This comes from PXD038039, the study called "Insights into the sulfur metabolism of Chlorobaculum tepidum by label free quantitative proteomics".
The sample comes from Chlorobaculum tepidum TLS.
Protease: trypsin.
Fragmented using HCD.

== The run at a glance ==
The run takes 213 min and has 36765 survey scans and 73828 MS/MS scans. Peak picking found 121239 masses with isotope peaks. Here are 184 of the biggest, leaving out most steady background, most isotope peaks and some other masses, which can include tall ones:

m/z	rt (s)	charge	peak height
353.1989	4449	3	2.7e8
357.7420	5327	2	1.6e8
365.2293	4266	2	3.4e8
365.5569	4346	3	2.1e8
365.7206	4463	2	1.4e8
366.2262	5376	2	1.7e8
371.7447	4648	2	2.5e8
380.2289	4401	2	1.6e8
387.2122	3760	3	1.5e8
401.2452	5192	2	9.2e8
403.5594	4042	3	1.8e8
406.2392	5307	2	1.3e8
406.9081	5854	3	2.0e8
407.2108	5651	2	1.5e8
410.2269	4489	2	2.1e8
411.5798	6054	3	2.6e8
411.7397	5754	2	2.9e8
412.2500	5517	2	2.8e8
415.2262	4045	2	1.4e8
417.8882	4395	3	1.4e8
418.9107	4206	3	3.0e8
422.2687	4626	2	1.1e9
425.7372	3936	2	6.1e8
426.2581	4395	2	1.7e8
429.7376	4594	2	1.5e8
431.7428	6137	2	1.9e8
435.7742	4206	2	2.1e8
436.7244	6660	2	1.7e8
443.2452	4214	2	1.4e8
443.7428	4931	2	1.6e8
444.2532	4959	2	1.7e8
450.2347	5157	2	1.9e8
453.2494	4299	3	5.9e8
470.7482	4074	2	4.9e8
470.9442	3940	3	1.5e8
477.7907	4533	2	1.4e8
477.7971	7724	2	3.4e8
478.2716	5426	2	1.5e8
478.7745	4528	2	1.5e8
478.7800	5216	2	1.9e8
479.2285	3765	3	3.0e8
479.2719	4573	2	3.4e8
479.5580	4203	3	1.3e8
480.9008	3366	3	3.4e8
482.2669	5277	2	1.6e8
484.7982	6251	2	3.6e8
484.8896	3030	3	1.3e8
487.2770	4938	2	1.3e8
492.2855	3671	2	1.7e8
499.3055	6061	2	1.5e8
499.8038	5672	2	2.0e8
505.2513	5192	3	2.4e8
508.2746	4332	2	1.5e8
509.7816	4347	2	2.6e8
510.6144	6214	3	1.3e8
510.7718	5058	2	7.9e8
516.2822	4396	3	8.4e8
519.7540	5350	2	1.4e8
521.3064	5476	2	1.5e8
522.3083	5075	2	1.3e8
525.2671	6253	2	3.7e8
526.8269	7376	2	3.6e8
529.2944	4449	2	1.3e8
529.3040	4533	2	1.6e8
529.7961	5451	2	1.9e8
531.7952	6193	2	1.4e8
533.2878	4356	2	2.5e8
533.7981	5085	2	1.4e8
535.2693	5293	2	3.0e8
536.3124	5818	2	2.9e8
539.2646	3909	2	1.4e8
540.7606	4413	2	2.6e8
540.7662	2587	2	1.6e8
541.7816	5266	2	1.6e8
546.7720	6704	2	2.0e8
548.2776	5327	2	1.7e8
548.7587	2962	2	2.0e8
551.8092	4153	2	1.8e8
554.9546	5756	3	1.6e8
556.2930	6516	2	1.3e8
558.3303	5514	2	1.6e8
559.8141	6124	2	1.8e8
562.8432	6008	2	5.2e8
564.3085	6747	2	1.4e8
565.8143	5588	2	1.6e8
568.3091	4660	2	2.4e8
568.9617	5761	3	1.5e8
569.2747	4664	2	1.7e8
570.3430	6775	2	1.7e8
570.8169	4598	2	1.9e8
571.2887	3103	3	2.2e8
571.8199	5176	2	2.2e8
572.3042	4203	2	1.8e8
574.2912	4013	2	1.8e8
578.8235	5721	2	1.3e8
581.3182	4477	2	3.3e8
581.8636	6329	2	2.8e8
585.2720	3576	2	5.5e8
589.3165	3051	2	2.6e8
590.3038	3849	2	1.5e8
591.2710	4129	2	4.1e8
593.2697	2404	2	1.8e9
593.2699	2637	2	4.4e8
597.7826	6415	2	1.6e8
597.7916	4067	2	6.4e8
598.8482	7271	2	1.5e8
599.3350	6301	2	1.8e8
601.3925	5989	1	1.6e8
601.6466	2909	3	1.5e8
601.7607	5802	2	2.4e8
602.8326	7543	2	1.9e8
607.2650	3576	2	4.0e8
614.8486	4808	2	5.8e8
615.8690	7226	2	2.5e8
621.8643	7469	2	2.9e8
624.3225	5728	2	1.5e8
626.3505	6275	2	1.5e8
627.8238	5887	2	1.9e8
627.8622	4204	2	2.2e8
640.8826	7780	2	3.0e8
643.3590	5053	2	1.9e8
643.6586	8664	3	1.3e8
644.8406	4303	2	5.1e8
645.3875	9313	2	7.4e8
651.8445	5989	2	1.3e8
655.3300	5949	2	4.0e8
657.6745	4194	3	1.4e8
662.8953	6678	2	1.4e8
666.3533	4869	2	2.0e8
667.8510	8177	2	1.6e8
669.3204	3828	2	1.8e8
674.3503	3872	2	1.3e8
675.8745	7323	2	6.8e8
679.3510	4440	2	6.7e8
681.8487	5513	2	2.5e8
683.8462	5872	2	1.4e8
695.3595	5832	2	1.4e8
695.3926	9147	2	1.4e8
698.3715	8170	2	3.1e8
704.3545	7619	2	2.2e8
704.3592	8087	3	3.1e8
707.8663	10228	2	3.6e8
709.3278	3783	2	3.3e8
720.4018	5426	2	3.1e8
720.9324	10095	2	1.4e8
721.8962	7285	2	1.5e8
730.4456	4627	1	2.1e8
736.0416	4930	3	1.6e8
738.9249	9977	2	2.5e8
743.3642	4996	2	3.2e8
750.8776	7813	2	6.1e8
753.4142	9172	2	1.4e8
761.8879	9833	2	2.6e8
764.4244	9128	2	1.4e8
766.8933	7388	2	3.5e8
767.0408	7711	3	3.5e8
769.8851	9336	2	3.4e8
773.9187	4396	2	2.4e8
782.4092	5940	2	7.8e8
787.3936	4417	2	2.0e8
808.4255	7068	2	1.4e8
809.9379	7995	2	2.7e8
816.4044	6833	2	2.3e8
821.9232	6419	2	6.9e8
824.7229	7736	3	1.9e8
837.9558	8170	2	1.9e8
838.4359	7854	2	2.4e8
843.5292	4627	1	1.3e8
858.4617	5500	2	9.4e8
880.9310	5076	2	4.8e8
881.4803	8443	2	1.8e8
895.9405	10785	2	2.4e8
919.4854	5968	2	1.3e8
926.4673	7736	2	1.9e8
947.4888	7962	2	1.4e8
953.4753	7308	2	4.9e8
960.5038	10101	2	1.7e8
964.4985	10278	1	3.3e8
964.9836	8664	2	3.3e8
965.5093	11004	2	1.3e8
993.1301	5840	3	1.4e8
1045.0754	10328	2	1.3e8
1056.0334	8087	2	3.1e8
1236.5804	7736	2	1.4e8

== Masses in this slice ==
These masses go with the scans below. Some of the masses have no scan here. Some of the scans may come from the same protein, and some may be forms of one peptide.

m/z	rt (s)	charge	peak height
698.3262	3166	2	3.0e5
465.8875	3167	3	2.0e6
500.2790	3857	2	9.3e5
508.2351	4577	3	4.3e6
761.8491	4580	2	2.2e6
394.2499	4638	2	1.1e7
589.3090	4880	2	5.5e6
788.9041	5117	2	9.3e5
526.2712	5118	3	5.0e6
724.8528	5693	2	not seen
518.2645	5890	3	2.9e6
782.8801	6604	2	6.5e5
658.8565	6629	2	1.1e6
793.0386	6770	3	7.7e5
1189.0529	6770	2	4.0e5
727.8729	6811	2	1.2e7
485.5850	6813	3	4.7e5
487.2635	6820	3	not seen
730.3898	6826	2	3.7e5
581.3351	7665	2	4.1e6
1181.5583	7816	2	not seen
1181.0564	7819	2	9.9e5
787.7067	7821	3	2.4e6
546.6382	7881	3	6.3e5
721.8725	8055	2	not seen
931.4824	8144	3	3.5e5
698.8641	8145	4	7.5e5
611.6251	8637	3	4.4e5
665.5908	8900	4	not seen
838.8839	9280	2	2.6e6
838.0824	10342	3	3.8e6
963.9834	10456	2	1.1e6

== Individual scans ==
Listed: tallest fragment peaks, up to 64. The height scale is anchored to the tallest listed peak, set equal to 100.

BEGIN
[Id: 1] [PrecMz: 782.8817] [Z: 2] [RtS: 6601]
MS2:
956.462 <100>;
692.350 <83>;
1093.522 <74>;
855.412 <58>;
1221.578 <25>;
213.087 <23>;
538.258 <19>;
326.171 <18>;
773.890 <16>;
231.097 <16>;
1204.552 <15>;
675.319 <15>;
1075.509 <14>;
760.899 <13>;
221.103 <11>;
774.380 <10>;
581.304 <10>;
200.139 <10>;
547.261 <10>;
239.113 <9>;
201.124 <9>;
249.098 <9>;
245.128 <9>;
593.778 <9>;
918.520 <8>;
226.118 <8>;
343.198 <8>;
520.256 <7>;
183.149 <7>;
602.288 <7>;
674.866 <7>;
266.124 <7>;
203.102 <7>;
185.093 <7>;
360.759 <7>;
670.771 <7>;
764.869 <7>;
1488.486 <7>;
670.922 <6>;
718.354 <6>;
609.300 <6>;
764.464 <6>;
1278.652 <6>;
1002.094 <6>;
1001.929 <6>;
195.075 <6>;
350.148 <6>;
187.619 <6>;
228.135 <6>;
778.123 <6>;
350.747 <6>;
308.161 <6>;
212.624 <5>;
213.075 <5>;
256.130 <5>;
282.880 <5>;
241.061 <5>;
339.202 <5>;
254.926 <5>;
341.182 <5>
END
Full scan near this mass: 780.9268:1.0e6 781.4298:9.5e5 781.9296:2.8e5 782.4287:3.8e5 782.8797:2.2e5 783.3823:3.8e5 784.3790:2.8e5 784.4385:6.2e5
Sequence: ETIQHTYPFSWR
Confidence: 99%
Explained peaks:
ion	m/z
a2	203.10
b2-H2O	213.09
int. HT-H2O	221.10
b2	231.10
int. HT	239.11
int. PF	245.13
int. QH	266.12
b3-H2O	326.17
int. TIQ	343.20
y8-H2O++	538.26
y8++	547.26
a5	581.30
b10-H2O++	593.78
y9-H2O++	602.29
b5	609.30
y5-NH3	675.32
y5	692.35
y11++	718.35
y6	855.41
y7	956.46
y8-H2O	1075.51
y8	1093.52
b10	1204.55
y9	1221.58

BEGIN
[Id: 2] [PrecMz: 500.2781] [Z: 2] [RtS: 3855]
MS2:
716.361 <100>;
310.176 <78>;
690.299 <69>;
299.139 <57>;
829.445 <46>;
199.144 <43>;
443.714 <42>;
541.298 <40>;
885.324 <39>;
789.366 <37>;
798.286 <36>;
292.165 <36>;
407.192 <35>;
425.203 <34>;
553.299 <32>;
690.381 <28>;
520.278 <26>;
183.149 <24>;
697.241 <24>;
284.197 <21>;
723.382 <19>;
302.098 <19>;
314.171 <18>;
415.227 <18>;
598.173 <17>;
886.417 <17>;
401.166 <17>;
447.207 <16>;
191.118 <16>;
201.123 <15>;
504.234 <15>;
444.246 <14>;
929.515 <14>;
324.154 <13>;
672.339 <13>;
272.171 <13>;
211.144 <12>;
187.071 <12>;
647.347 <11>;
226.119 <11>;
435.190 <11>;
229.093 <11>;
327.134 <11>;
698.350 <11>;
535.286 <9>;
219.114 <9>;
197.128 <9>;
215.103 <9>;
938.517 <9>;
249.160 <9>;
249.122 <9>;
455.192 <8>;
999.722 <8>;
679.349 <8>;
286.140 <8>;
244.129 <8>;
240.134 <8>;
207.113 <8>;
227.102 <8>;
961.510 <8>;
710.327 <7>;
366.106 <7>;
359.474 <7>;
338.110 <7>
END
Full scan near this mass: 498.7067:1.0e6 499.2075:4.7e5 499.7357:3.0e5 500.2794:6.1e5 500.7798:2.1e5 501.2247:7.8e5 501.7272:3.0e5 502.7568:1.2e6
Sequence: GLIYKDYK
Confidence: 99%
Explained peaks:
ion	m/z
b3	284.20
y2-H2O	292.17
y2	310.18
y3-H2O	407.19
y6++	415.23
y3	425.20
int. IYKD	520.28
y4-H2O	535.29
y4	553.30
b6	690.38
y5-H2O	698.35
y5	716.36
y6	829.45

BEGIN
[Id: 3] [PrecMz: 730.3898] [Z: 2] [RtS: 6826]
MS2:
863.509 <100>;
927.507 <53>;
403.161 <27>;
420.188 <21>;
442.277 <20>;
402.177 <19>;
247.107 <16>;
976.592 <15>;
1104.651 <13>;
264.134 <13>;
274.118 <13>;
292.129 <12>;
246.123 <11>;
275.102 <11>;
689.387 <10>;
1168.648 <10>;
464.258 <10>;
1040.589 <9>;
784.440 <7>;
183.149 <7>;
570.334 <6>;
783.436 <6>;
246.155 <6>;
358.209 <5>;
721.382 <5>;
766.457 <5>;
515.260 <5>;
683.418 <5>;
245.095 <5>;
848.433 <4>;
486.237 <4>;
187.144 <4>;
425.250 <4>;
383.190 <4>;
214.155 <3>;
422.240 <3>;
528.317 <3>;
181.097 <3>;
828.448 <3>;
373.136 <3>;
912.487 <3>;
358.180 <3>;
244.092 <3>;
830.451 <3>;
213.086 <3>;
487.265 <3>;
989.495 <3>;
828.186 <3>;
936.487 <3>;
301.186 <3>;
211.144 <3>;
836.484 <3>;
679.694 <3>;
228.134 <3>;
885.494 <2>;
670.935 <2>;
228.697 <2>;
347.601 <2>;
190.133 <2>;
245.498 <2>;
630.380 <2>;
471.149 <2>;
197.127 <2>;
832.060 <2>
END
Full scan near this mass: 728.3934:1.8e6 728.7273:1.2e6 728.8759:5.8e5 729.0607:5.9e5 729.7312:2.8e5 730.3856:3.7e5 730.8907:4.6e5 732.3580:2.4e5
Sequence: QYQLPM[Oxidation]LQPVAR
Confidence: 99%
Explained peaks:
ion	m/z
int. LP-CO	183.15
int. PV	197.13
int. LP	211.14
int. PM[Oxidation]	245.10
y2	246.16
a2	264.13
b2-H2O	274.12
b2-NH3	275.10
b2	292.13
int. LPM[Oxidation]	358.18
b3-H2O	402.18
b3-NH3	403.16
b3	420.19
y4-NH3	425.25
y4	442.28
y8++	464.26
int. QLPM[Oxidation]	486.24
b4-H2O	515.26
y5	570.33
y6	683.42
p-H2O++	721.38
y7-CH4SO	766.46
y7	830.45
y8-CH4SO	863.51
y8	927.51
y9-CH4SO	976.59
y9	1040.59
y10-CH4SO	1104.65
y10	1168.65

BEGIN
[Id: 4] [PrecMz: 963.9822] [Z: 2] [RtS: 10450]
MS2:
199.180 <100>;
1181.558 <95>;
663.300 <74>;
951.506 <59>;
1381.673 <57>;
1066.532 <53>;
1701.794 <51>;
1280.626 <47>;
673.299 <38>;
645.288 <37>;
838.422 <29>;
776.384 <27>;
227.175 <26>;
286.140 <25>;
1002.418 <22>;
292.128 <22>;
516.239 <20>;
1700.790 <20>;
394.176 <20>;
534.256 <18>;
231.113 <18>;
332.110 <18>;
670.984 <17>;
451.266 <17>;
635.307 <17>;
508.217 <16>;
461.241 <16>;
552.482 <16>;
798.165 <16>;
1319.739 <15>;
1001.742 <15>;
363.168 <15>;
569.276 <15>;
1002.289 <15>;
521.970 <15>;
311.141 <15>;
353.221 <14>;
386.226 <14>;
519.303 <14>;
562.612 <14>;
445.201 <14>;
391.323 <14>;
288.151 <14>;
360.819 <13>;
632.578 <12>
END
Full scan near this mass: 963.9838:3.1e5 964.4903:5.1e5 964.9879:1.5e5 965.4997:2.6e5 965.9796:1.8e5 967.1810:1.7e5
Sequence: LIGDFTVDDLSNWYIR
Confidence: 99%
Explained peaks:
ion	m/z
a2	199.18
b2	227.18
int. IGD	286.14
y3	451.27
y6	838.42
y7	951.51
y8	1066.53
y9	1181.56
y10	1280.63
y11	1381.67
y14	1700.79

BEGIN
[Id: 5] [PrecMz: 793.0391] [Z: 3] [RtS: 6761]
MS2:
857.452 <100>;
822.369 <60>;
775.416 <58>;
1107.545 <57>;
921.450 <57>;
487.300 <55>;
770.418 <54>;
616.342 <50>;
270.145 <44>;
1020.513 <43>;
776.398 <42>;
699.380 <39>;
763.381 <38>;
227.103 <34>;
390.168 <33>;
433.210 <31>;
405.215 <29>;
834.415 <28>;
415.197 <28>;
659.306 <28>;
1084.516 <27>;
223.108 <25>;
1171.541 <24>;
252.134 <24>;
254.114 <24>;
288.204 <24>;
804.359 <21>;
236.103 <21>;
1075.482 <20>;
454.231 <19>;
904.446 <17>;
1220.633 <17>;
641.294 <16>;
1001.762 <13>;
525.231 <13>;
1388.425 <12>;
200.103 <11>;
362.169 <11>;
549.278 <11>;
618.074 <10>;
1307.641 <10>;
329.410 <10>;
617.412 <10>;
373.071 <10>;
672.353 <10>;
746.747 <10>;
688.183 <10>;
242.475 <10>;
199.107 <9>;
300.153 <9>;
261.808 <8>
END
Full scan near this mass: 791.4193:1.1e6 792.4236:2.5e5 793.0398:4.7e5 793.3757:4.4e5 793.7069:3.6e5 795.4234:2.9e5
Sequence: PATYPEYPSSLSYSAM[Oxidation]EAQIR
Confidence: 99%
Explained peaks:
ion	m/z
int. PE-CO	199.11
int. AQ	200.10
int. PE	227.10
b3-H2O	252.13
b3	270.15
y2	288.20
int. TYP	362.17
int. YPE	390.17
a4	405.22
b4-H2O	415.20
b4	433.21
y4	487.30
y5	616.34
b6-H2O	641.29
b6	659.31
y6-CH4SO	699.38
y6	763.38
y7-CH4SO	770.42
b7-H2O	804.36
b7	822.37
y7	834.42
y8-CH4SO	857.45
y8	921.45
y9-CH4SO	1020.51
b10-H2O	1075.48
y9	1084.52
y10-CH4SO	1107.55
y10	1171.54
y11-CH4SO	1220.63

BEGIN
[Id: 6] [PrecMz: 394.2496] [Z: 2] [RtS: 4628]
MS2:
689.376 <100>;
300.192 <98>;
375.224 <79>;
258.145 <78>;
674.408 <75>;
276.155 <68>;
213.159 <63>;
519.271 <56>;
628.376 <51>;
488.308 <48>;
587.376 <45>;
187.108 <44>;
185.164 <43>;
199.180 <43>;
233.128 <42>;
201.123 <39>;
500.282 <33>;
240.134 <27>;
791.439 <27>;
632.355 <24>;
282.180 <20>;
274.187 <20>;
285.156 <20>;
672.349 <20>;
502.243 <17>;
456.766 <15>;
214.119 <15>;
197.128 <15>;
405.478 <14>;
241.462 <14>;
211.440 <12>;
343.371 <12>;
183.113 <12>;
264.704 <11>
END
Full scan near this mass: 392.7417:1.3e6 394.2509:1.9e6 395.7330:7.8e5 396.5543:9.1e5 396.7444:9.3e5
Sequence: LSVLVEK
Confidence: 99%
Explained peaks:
ion	m/z
b2-H2O	183.11
int. VL-CO	185.16
int. SV	187.11
b2	201.12
int. VL	213.16
y2-H2O	258.15
y2	276.16
b3-H2O	282.18
b3	300.19
y3	375.22
y4	488.31
y5	587.38
y6	674.41

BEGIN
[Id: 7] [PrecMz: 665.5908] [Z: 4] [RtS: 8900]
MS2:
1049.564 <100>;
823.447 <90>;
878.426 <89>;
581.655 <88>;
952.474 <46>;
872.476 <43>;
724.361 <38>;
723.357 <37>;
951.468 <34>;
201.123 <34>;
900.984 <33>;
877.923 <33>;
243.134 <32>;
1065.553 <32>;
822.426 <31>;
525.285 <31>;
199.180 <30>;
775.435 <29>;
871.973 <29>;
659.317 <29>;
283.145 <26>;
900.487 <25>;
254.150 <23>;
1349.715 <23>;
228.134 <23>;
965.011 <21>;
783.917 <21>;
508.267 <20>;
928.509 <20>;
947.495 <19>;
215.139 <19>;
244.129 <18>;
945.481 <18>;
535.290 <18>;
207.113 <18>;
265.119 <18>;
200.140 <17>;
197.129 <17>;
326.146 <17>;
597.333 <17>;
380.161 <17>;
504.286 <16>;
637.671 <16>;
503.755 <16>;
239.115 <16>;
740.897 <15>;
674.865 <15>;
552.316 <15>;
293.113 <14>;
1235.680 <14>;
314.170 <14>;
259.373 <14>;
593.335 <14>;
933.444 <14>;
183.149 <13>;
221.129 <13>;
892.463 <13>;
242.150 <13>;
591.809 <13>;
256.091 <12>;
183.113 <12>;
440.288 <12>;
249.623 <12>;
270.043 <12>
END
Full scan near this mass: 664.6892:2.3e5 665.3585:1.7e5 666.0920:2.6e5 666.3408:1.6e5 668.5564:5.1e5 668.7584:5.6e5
Sequence: GIYSFYEGPPTVNGKPGVHHLFSR
Confidence: 90%
Explained peaks:
ion	m/z
int. PGV	254.15
y4-H2O	504.29
y9++	525.29
y16+++	581.66
int. PTVNGK	597.33
y12++	674.87
y15++	823.45
y16++	871.97
y16++ isotope	872.48
y17++	900.49
y17++ isotope	900.98
y18++	965.01
y9	1049.56
Probable second peptide in the scan: VTSIDKANVLEVSQFWR [z=3] - b2 201.12, y3 508.27, y5 723.36, y6 822.43, b9 928.51, y7 951.47

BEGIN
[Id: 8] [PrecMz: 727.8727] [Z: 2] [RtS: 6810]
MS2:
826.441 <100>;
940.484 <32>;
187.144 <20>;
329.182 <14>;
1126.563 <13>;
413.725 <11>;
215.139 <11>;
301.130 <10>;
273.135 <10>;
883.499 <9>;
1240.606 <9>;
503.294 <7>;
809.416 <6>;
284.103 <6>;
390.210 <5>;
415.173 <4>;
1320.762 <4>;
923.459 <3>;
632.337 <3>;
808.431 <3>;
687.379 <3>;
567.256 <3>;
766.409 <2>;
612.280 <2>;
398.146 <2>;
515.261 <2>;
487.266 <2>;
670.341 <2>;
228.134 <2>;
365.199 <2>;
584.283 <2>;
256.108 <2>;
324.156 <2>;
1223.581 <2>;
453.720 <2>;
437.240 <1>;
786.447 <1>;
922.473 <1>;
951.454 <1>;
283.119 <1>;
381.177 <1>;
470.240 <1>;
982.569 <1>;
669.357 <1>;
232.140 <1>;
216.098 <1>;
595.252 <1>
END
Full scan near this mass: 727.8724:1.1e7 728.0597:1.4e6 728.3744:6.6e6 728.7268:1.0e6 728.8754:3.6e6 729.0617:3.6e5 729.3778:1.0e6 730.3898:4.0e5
Sequence: TINWNPPEIGTGR
Confidence: 99%
Explained peaks:
ion	m/z
a2	187.14
b2	215.14
int. GTG	216.10
int. IN	228.13
y2	232.14
int. NW-CO	273.14
int. NW	301.13
int. PPE	324.16
b3	329.18
y7++	365.20
y4	390.21
y8++	413.73
int. NWN	415.17
int. PPEI	437.24
a4	487.27
y5	503.29
b4	515.26
b5-NH3	612.28
y6	632.34
y8-H2O	808.43
y8-NH3	809.42
y8	826.44
y9-H2O	922.47
y9-NH3	923.46
y9	940.48
y10	1126.56
y11-NH3	1223.58
y11	1240.61
Probable second peptide in the scan: GM[Oxidation]SAVNTGKPIQVPVGGEVLGR [z=3] - y7 687.38, y8 786.45, y9 883.50, y10 982.57, y13 1320.76

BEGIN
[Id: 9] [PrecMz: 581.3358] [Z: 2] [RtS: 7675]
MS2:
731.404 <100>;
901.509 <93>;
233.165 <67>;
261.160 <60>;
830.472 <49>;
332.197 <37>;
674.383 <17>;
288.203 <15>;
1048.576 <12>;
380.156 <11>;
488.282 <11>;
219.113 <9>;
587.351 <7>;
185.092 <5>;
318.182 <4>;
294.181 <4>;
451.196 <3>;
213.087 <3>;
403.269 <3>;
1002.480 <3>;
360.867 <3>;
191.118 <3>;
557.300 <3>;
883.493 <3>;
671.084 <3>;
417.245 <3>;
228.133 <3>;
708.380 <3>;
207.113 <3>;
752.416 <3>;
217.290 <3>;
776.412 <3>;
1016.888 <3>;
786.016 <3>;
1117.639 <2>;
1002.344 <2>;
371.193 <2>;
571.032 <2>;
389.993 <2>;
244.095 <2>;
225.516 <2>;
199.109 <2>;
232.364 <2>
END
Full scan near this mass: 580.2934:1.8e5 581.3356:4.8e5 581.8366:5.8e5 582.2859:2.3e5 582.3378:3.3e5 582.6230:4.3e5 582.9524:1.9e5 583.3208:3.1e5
Sequence: LFAVGSVAELR
Confidence: 99%
Explained peaks:
ion	m/z
int. FA-CO	191.12
int. FA	219.11
int. AVG	228.13
a2	233.17
b2	261.16
y2	288.20
y5++	294.18
int. FAV	318.18
b3	332.20
y3	417.25
b5	488.28
y5	587.35
b7	674.38
y7	731.40
y8	830.47
y9-H2O	883.49
y9	901.51
y10	1048.58

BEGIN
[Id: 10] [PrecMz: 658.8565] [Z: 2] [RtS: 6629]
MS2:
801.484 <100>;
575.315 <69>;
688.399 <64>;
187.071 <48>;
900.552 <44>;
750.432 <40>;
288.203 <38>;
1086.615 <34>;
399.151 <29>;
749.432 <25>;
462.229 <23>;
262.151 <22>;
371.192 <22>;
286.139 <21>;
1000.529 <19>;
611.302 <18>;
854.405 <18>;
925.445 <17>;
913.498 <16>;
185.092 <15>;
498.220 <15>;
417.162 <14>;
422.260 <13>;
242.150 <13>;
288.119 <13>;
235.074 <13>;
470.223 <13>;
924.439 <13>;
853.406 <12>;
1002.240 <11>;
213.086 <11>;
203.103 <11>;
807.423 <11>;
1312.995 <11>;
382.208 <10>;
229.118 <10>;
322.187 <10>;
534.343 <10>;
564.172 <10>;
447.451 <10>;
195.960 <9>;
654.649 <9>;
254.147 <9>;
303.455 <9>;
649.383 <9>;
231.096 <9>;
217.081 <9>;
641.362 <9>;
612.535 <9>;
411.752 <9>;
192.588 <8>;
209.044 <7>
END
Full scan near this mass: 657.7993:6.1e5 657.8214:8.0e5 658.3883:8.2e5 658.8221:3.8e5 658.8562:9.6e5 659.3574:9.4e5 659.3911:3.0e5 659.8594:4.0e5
Sequence: ETGEVLILAESR
Confidence: 99%
Explained peaks:
ion	m/z
int. GE	187.07
a2	203.10
b2-H2O	213.09
int. ES	217.08
int. EV	229.12
b2	231.10
y2	262.15
int. GEV	286.14
b3	288.12
b4-H2O	399.15
b4	417.16
y4	462.23
b5-H2O	498.22
y5	575.32
b6-H2O	611.30
y6	688.40
y7	801.48
y8	900.55
y10	1086.62

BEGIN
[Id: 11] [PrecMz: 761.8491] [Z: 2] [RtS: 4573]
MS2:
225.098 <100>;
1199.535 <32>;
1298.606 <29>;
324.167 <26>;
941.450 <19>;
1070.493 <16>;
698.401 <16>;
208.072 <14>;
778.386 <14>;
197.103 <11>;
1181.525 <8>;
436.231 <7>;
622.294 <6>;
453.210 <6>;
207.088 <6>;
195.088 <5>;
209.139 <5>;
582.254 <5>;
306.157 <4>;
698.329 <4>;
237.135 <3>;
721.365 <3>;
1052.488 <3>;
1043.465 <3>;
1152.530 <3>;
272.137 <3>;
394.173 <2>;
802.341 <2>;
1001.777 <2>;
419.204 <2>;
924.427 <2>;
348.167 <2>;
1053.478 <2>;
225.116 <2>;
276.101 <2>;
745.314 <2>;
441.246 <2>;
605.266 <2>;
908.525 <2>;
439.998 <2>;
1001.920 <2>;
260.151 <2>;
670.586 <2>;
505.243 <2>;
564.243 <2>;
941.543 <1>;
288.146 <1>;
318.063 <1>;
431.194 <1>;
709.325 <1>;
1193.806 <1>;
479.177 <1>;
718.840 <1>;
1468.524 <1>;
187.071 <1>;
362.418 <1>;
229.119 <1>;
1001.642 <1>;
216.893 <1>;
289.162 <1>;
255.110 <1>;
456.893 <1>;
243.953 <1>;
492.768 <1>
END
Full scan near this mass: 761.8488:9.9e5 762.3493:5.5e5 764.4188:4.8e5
Sequence: SHVEEYGVGEFNR
Confidence: 99%
Explained peaks:
ion	m/z
int. GE	187.07
a2	197.10
b2-H2O	207.09
int. HV-CO	209.14
b2	225.10
int. VE	229.12
int. HV	237.14
y2-NH3	272.14
y2	289.16
b3-H2O	306.16
b3	324.17
y3-NH3	419.20
y3	436.23
b4	453.21
int. EEYG	479.18
b5-H2O	564.24
b5	582.25
y5-NH3	605.27
y5	622.29
y12-H2O++	709.33
y6	721.37
b6	745.31
y7	778.39
b7	802.34
y8-NH3	924.43
y8	941.45
y9-H2O	1052.49
y9	1070.49
y10-H2O	1181.53
y10	1199.54
y11	1298.61

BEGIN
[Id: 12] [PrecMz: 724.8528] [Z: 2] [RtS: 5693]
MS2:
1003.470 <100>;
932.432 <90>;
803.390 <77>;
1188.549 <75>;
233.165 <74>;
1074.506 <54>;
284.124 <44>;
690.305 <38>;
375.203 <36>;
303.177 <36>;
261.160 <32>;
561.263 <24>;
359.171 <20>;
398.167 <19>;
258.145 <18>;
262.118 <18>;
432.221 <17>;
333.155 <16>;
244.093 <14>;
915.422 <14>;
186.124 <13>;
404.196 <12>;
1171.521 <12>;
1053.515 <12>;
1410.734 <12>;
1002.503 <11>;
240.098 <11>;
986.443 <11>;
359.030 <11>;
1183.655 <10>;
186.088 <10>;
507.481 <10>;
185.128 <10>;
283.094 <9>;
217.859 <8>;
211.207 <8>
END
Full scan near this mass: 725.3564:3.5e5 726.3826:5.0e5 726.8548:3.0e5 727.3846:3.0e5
Sequence: LFNAAEIEEEQR
Confidence: 99%
Explained peaks:
ion	m/z
int. NA	186.09
a2	233.17
b2	261.16
int. FN	262.12
y2	303.18
int. FNA	333.16
b3	375.20
int. FNAA	404.20
y3	432.22
y4	561.26
y5	690.31
y6	803.39
y7	932.43
y8-NH3	986.44
y8	1003.47
y9	1074.51
y10-NH3	1171.52
y10	1188.55

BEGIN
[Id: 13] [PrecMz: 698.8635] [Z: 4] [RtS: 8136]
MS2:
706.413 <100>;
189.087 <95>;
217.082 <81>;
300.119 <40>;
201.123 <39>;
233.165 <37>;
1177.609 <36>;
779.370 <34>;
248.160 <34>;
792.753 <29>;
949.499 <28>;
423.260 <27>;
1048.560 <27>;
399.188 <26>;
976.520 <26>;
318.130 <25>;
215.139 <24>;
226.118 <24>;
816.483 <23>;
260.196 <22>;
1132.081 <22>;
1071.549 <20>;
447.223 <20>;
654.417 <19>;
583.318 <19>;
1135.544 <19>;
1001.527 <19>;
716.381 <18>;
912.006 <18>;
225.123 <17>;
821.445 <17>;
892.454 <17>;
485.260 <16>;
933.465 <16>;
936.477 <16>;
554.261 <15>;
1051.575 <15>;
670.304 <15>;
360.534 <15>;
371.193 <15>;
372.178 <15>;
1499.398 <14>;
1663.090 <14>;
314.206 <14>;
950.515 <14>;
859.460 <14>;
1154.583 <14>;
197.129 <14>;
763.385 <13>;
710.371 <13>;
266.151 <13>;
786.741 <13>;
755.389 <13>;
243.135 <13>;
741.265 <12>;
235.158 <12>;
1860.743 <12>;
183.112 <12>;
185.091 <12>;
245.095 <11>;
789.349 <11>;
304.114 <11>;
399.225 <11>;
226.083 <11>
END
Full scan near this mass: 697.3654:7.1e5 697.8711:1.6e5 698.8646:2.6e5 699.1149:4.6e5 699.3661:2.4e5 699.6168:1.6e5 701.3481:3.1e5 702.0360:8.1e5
Sequence: SETVLSSHELALGYKEVQDPSVYIK
Confidence: 99%
Explained peaks:
ion	m/z
int. TV-H2O	183.11
int. PS	185.09
a2	189.09
int. TV	201.12
int. EL-CO	215.14
b2	217.08
int. EL-H2O	225.12
int. EL	243.14
y2	260.20
b3-H2O	300.12
int. TVL	314.21
b3	318.13
b4-H2O	399.19
y3	423.26
int. PSVY	447.22
y6	706.41
y21+++	792.75
y7	821.45
y23+++	859.46
y16++	912.01
y8	949.50
y17++	976.52
y9	1048.56
y20++	1132.08
b11	1154.58
y10	1177.61

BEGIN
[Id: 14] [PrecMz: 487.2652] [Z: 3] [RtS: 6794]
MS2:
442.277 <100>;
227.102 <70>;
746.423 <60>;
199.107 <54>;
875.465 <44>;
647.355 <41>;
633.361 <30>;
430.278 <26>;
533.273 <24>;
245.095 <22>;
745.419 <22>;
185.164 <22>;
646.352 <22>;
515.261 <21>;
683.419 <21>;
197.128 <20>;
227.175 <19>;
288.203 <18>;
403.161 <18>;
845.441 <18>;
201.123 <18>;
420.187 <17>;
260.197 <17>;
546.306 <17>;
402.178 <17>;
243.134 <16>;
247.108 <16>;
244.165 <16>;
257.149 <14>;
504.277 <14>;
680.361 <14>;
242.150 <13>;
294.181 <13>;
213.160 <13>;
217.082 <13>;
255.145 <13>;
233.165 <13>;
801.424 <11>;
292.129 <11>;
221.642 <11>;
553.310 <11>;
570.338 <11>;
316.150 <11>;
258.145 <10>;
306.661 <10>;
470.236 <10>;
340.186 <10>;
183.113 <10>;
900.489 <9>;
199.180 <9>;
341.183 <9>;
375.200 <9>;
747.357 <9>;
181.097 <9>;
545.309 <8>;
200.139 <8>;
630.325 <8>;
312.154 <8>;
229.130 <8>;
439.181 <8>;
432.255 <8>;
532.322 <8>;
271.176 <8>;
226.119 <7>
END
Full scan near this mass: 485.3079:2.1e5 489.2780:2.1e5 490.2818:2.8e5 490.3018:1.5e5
The same neutral mass as scan 3, at another charge. Shared peaks include that scan's b2, b3, y4, y5 and y6.
Sequence: QYQLPM[Oxidation]LQPVAR
Confidence: 90%
Explained peaks:
ion	m/z
y4++	221.64
y2-NH3	229.13
b2	292.13
b3-H2O	402.18
b3-NH3	403.16
b3	420.19
y4	442.28
b4-H2O	515.26
b4	533.27
y5-NH3	553.31
y5	570.34
b5	630.33
y6	683.42

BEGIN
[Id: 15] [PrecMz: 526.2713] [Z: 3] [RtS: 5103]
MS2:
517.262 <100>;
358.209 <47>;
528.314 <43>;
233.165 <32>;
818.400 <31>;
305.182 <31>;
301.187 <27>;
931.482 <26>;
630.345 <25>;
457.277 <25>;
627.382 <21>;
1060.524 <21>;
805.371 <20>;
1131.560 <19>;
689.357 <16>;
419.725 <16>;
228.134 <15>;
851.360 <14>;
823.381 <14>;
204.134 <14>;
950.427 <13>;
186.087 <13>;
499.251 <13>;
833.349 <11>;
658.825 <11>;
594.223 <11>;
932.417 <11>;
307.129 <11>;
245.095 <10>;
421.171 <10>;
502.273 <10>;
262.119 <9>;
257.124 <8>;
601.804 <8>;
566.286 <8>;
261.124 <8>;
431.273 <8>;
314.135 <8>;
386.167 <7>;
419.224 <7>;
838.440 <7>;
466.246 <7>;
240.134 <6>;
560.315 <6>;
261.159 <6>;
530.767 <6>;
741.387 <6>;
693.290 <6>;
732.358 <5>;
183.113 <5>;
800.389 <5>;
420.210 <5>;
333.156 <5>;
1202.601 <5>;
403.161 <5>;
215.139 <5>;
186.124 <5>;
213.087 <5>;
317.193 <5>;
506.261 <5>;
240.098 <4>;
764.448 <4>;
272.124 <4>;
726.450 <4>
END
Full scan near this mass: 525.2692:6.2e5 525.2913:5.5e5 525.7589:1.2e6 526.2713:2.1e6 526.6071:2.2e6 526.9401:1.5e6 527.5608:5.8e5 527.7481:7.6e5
Compared with scan 12, the neutral mass is about 128.10 Da heavier. The peaks in common include scan 12's b2. Shifted by that mass: scan 12's y2 to 431.27 (y3 here), y3 to 560.32 (y4 here), y4 to 689.36 (y5 here), y5 to 818.40 (y6 here), y6 to 931.48 (y7 here).
Sequence: LFNAAEIEEEQRK
Confidence: 99%
Explained peaks:
ion	m/z
a2	233.17
int. NAA	257.12
b2	261.16
int. AAE	272.12
int. FNA	333.16
int. NAAE	386.17
y3	431.27
y7++	466.25
y8++	530.77
y4	560.32
y9++	566.29
y10++	601.80
y11++	658.83
y5	689.36
y12++	732.36
b7-H2O	741.39
y6-H2O	800.39
y6	818.40
y7	931.48
y8	1060.52
y9	1131.56
y10	1202.60

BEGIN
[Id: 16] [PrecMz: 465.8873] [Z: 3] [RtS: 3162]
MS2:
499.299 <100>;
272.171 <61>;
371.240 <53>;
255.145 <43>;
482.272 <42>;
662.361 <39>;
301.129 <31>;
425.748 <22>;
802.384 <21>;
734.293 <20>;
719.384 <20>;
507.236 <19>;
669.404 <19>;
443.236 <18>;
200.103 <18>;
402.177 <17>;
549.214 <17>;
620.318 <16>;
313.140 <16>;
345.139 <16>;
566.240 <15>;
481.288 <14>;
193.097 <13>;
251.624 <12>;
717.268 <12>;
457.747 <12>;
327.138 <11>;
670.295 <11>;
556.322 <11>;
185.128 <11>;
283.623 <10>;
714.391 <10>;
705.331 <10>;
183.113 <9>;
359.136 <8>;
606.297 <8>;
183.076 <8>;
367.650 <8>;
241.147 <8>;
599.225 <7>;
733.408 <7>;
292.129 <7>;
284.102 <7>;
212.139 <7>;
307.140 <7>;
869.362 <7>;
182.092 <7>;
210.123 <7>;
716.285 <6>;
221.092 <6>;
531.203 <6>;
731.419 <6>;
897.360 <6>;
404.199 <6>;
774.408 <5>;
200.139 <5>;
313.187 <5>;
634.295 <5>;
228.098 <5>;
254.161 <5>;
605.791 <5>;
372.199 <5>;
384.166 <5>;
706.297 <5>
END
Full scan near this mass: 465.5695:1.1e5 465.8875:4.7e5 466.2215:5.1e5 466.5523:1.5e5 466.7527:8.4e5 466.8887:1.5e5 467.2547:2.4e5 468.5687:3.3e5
Sequence: YHTM[Oxidation]QGYQVPR
Confidence: 99%
Explained peaks:
ion	m/z
int. GY-CO	193.10
int. GY	221.09
y2-H2O	254.16
y2-NH3	255.15
y2	272.17
int. YQ	292.13
b2	301.13
b6-NH3++	359.14
b6++	367.65
y3	371.24
b3-H2O	384.17
b3	402.18
y4-H2O	481.29
y4-NH3	482.27
y4	499.30
b4-H2O	531.20
b4	549.21
y5	662.36
b6-CH4SO	670.30
a6	706.30
b6-H2O	716.29
b6-NH3	717.27
y6	719.38
b6	734.29
a7	869.36
b7	897.36
Probable second peptide in the scan: QALLANM[Oxidation]R [z=2] - b2 200.10, b3 313.19, y4 507.24, y5 620.32, y6 733.41

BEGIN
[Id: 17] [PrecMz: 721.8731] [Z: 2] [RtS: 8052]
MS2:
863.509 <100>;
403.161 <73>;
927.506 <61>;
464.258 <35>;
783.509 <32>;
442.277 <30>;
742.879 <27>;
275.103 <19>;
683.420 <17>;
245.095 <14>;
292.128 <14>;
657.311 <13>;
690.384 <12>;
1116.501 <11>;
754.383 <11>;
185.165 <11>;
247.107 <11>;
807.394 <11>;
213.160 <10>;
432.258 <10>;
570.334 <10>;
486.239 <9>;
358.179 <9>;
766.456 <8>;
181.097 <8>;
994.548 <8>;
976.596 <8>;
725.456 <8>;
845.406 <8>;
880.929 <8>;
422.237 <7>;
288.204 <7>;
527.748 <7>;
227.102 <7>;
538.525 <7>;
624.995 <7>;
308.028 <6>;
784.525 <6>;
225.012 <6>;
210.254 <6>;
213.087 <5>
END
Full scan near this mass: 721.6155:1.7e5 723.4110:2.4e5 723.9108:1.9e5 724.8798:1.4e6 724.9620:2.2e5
Against scan 3, this peptide measures about 17.03 Da lighter. Recurring here: scan 3's y4, y5, y6, y8 and y8++. Moved by the same mass: that scan's b2 to 275.10, b3 to 403.16.
Sequence: [Gln->pyro-Glu]-QYQLPM[Oxidation]LQPVAR
Confidence: 99%
Explained peaks:
ion	m/z
a2	247.11
b2	275.10
int. LPM[Oxidation]	358.18
b3	403.16
y8-CH4SO++	432.26
y4	442.28
y8++	464.26
int. QLPM[Oxidation]	486.24
y5	570.33
y6	683.42
y7-CH4SO	766.46
y8-CH4SO	863.51
y8	927.51
y9-CH4SO	976.60

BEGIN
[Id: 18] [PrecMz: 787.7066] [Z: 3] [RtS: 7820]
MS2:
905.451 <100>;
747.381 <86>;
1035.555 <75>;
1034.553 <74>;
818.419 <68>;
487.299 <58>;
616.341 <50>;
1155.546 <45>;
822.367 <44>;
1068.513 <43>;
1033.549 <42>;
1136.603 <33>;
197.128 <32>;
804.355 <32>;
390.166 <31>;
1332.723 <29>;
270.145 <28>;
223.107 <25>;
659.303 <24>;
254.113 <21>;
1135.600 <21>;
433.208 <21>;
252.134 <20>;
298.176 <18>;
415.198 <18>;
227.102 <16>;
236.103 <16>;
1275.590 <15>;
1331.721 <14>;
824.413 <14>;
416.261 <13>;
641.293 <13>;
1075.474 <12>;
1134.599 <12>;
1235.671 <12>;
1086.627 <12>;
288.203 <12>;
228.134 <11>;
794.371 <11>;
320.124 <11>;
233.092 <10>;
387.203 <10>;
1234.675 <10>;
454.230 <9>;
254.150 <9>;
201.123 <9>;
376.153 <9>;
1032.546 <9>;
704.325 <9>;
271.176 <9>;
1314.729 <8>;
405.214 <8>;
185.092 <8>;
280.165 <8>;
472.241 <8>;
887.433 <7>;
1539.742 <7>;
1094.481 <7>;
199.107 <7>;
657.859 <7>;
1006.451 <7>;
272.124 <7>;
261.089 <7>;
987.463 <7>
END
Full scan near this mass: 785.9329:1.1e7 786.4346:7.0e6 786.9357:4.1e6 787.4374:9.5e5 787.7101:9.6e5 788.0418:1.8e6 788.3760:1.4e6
Against scan 5, the neutral mass is about 16.00 Da lighter. Recurring here: scan 5's b3, b4, b6, b7, y2, y4 and y5. Moved by the same mass: that scan's y6 to 747.38, y7 to 818.42, y8 to 905.45, y9 to 1068.51, y10 to 1155.55.
Sequence: PATYPEYPSSLSYSAMEAQIR
Confidence: 99%
Explained peaks:
ion	m/z
int. PS	185.09
int. PE-CO	199.11
int. SL	201.12
int. PE	227.10
b3-H2O	252.13
int. PSS-H2O	254.11
int. ME	261.09
b3	270.15
y2-NH3	271.18
int. PSS	272.12
y2	288.20
int. YPE	390.17
a4	405.21
b4-H2O	415.20
y3	416.26
b4	433.21
int. PSSLS	472.24
y4	487.30
y5	616.34
b6-H2O	641.29
b6	659.30
y6	747.38
a7	794.37
b7-H2O	804.36
y7	818.42
b7	822.37
y8-H2O	887.43
y8	905.45
b9	1006.45
y9	1068.51
b10-H2O	1075.47
y10	1155.55
b12-H2O	1275.59
y14	1539.74

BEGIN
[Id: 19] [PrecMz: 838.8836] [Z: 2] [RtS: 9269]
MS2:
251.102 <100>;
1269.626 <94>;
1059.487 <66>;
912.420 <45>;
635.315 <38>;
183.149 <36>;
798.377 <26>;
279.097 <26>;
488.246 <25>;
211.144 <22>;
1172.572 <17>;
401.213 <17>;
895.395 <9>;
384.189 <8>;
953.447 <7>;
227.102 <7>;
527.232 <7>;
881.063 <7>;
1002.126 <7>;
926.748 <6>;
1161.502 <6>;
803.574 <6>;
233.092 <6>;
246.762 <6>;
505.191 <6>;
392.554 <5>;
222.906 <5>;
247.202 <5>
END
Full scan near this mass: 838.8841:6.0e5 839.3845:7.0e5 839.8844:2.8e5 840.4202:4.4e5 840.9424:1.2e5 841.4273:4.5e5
Sequence: DYEPLFNYFSPER
Confidence: 99%
Explained peaks:
ion	m/z
int. PL-CO	183.15
int. PL	211.14
int. EP	227.10
a2	251.10
b2	279.10
y3-NH3	384.19
y3	401.21
y4	488.25
b4	505.19
y5	635.32
y6	798.38
y7-NH3	895.40
y7	912.42
y8	1059.49
y9	1172.57
y10	1269.63

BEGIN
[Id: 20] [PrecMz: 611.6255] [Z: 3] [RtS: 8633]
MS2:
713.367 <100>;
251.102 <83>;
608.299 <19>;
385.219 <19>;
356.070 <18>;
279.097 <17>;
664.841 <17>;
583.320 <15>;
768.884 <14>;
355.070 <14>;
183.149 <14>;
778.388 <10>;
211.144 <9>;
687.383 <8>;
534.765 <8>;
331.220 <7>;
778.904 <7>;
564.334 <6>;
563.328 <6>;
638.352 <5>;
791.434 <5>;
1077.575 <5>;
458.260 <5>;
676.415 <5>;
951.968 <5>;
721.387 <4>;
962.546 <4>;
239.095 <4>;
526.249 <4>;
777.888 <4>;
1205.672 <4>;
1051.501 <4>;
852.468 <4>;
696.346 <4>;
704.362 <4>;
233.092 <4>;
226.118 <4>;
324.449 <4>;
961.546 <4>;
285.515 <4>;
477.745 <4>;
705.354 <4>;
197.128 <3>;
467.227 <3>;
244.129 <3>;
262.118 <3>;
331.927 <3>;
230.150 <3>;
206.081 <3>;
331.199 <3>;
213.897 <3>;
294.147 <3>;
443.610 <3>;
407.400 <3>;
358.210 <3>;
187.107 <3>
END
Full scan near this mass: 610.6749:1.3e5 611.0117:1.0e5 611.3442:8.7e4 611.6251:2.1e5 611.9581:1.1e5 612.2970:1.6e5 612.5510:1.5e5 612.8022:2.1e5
Sequence: DYEPLFNYFSPERR
Confidence: 99%
Explained peaks:
ion	m/z
int. PL-CO	183.15
int. PL	211.14
a2	251.10
int. FN	262.12
b2	279.10
y2	331.22
int. PLF	358.21
y7++	477.75
y8-NH3++	526.25
y8++	534.77
y9++	608.30
y10++	664.84
y11-H2O++	704.36
y11++	713.37
y12-H2O++	768.88
y12++	777.89
y8-NH3	1051.50
Probable second peptide in the scan: KTLDPAKDGLDIALFGR [z=3] - b2 230.15, b4 458.26, y5 563.33, y6 676.42, y9 961.55

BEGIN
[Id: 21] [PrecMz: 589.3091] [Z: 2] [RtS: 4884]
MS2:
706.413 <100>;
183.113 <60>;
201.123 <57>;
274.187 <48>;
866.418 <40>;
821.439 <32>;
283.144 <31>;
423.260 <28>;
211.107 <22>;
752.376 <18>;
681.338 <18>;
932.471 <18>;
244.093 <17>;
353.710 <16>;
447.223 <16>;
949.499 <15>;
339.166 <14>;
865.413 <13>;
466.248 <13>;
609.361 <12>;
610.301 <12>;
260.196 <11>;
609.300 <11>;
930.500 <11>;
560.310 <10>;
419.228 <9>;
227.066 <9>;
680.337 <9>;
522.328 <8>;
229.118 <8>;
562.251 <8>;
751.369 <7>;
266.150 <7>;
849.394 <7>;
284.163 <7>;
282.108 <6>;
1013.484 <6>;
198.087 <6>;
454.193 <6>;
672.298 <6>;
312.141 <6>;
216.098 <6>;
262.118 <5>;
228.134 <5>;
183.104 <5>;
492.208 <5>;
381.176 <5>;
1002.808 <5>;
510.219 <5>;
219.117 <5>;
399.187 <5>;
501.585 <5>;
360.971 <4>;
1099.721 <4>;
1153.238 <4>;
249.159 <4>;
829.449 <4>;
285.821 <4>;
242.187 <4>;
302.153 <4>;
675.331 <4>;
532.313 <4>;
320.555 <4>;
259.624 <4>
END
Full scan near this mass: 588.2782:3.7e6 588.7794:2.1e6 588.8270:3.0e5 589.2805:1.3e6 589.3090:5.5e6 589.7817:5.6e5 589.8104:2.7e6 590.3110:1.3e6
Relative to scan 13, the neutral mass is about 1614.82 Da lighter. Shared peaks include scan 13's y2, y3, y6, y7 and y8.
Sequence: EVQDPSVYIK
Confidence: 99%
Explained peaks:
ion	m/z
a2	201.12
b2-H2O	211.11
int. QD-CO	216.10
int. VQ	228.13
b2	229.12
y2-H2O	242.19
int. QD	244.09
y2	260.20
int. PSV-H2O	266.15
int. PSV	284.16
b3-H2O	339.17
y6++	353.71
int. DPSV	399.19
y3	423.26
int. PSVY	447.22
b4-H2O	454.19
y8-H2O++	466.25
y4	522.33
int. PSVYI	560.31
y5	609.36
y6	706.41
y7	821.44
y8-NH3	932.47
y8	949.50
Probable second peptide in the scan: YFNAAGYDVR [z=2] - y2 274.19, y5 609.30, y6 680.34, y7 751.37, y8 865.41

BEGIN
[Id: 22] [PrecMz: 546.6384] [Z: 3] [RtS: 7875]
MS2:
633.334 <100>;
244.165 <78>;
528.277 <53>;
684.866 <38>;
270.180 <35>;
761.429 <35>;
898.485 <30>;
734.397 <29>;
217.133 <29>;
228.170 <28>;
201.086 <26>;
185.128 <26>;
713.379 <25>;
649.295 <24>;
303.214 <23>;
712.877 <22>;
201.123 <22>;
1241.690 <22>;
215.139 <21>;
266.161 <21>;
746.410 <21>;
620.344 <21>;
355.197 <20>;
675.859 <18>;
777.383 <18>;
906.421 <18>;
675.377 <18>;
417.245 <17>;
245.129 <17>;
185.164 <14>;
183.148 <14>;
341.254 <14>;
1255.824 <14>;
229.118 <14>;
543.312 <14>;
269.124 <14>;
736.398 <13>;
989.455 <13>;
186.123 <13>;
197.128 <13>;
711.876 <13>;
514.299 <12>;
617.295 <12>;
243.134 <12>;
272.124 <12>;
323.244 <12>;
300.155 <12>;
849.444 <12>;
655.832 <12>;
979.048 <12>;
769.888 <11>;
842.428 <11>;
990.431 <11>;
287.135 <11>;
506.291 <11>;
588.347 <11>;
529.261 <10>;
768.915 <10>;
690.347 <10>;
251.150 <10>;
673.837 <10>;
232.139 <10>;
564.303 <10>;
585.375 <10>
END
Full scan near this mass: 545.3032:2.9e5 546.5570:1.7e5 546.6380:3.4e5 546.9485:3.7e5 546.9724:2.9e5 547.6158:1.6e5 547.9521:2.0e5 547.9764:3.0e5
Sequence: GLVELDLHKPFVDR
Confidence: 99%
Explained peaks:
ion	m/z
b3	270.18
y8++	506.29
y10++	620.34
y5	633.33
y11-H2O++	675.86
y11++	684.87
y12++	734.40
y6	761.43
y7	898.49
Probable second peptide in the scan: VKLPFM[Oxidation]ESM[Oxidation]GLEPK [z=3] - b2 228.17, y2 244.17, b3 341.25, y5 543.31, b5 585.38, y6 690.35, y7 777.38, y8 906.42

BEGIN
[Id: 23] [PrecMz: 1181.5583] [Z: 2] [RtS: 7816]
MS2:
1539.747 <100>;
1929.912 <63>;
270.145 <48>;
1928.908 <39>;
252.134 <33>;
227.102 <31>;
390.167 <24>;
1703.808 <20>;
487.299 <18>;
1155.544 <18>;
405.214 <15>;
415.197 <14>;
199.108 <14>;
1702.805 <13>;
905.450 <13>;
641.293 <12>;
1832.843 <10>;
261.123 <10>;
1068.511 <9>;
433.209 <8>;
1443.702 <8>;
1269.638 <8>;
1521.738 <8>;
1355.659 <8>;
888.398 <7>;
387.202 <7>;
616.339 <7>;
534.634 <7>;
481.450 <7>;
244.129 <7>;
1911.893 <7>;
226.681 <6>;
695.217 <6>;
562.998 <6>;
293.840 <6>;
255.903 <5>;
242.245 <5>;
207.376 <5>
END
Sequence: PATYPEYPSSLSYSAMEAQIR at M+1
Confidence: 99%
Explained peaks:
ion	m/z
int. PE-CO	199.11
int. PE	227.10
b3-H2O	252.13
int. YP	261.12
b3	270.15
int. YPE	390.17
a4	405.21
b4-H2O	415.20
b4	433.21
y4	487.30
y5	616.34
b6-H2O	641.29
y8	905.45
y9	1068.51
y10	1155.54
y12	1355.66
y14-H2O	1521.74
y14	1539.75
y15	1702.81
y15 isotope	1703.81
y17-NH3	1911.89
y17	1928.91
y17 isotope	1929.91

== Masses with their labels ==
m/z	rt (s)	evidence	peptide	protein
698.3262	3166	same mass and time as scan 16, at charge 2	YHTM[Oxidation]QGYQVPR	ileS
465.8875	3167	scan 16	YHTM[Oxidation]QGYQVPR	ileS
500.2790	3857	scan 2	GLIYKDYK	ileS
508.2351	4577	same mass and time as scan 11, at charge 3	SHVEEYGVGEFNR	ileS
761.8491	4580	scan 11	SHVEEYGVGEFNR	ileS
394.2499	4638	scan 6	LSVLVEK	ileS
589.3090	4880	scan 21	EVQDPSVYIK	ileS
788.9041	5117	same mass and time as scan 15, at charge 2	LFNAAEIEEEQRK	ileS
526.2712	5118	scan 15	LFNAAEIEEEQRK	ileS
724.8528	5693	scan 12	LFNAAEIEEEQR	ileS
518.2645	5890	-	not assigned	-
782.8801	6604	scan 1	ETIQHTYPFSWR	ileS
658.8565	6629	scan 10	ETGEVLILAESR	ileS
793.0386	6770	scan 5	PATYPEYPSSLSYSAM[Oxidation]EAQIR	ileS
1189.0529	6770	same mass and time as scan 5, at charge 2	PATYPEYPSSLSYSAM[Oxidation]EAQIR	ileS
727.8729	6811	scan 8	TINWNPPEIGTGR	ileS
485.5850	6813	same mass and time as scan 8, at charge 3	TINWNPPEIGTGR	ileS
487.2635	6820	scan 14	QYQLPM[Oxidation]LQPVAR	ileS
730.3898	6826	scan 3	QYQLPM[Oxidation]LQPVAR	ileS
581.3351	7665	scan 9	LFAVGSVAELR	ileS
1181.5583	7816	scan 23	PATYPEYPSSLSYSAMEAQIR at M+1	ileS
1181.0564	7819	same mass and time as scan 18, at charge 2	PATYPEYPSSLSYSAMEAQIR	ileS
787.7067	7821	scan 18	PATYPEYPSSLSYSAMEAQIR	ileS
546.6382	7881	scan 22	GLVELDLHKPFVDR	ileS
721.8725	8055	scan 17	[Gln->pyro-Glu]-QYQLPM[Oxidation]LQPVAR	ileS
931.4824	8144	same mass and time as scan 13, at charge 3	SETVLSSHELALGYKEVQDPSVYIK	ileS
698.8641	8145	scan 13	SETVLSSHELALGYKEVQDPSVYIK	ileS
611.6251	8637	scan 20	DYEPLFNYFSPERR	ileS
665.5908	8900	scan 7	GIYSFYEGPPTVNGKPGVHHLFSR	ileS
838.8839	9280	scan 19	DYEPLFNYFSPER	ileS
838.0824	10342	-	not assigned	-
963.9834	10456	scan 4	LIGDFTVDDLSNWYIR	ileS

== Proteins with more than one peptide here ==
- Scans 1, 2, 3, 4, 5, 6, 7, 8, 9, 10, 11, 12, 13, 14, 15, 16, 17, 18, 19, 20, 21, 22 and 23: 19 peptides of Isoleucine--tRNA ligase (ileS, Q8KFL5). These scans cover residues 2-22, 42-65, 74-84, 109-121, 177-184, 192-216, 257-275, 297-310, 345-356, 393-404, 434-446, 488-498, 518-531, 662-674 and 740-755 of its 1084 residues.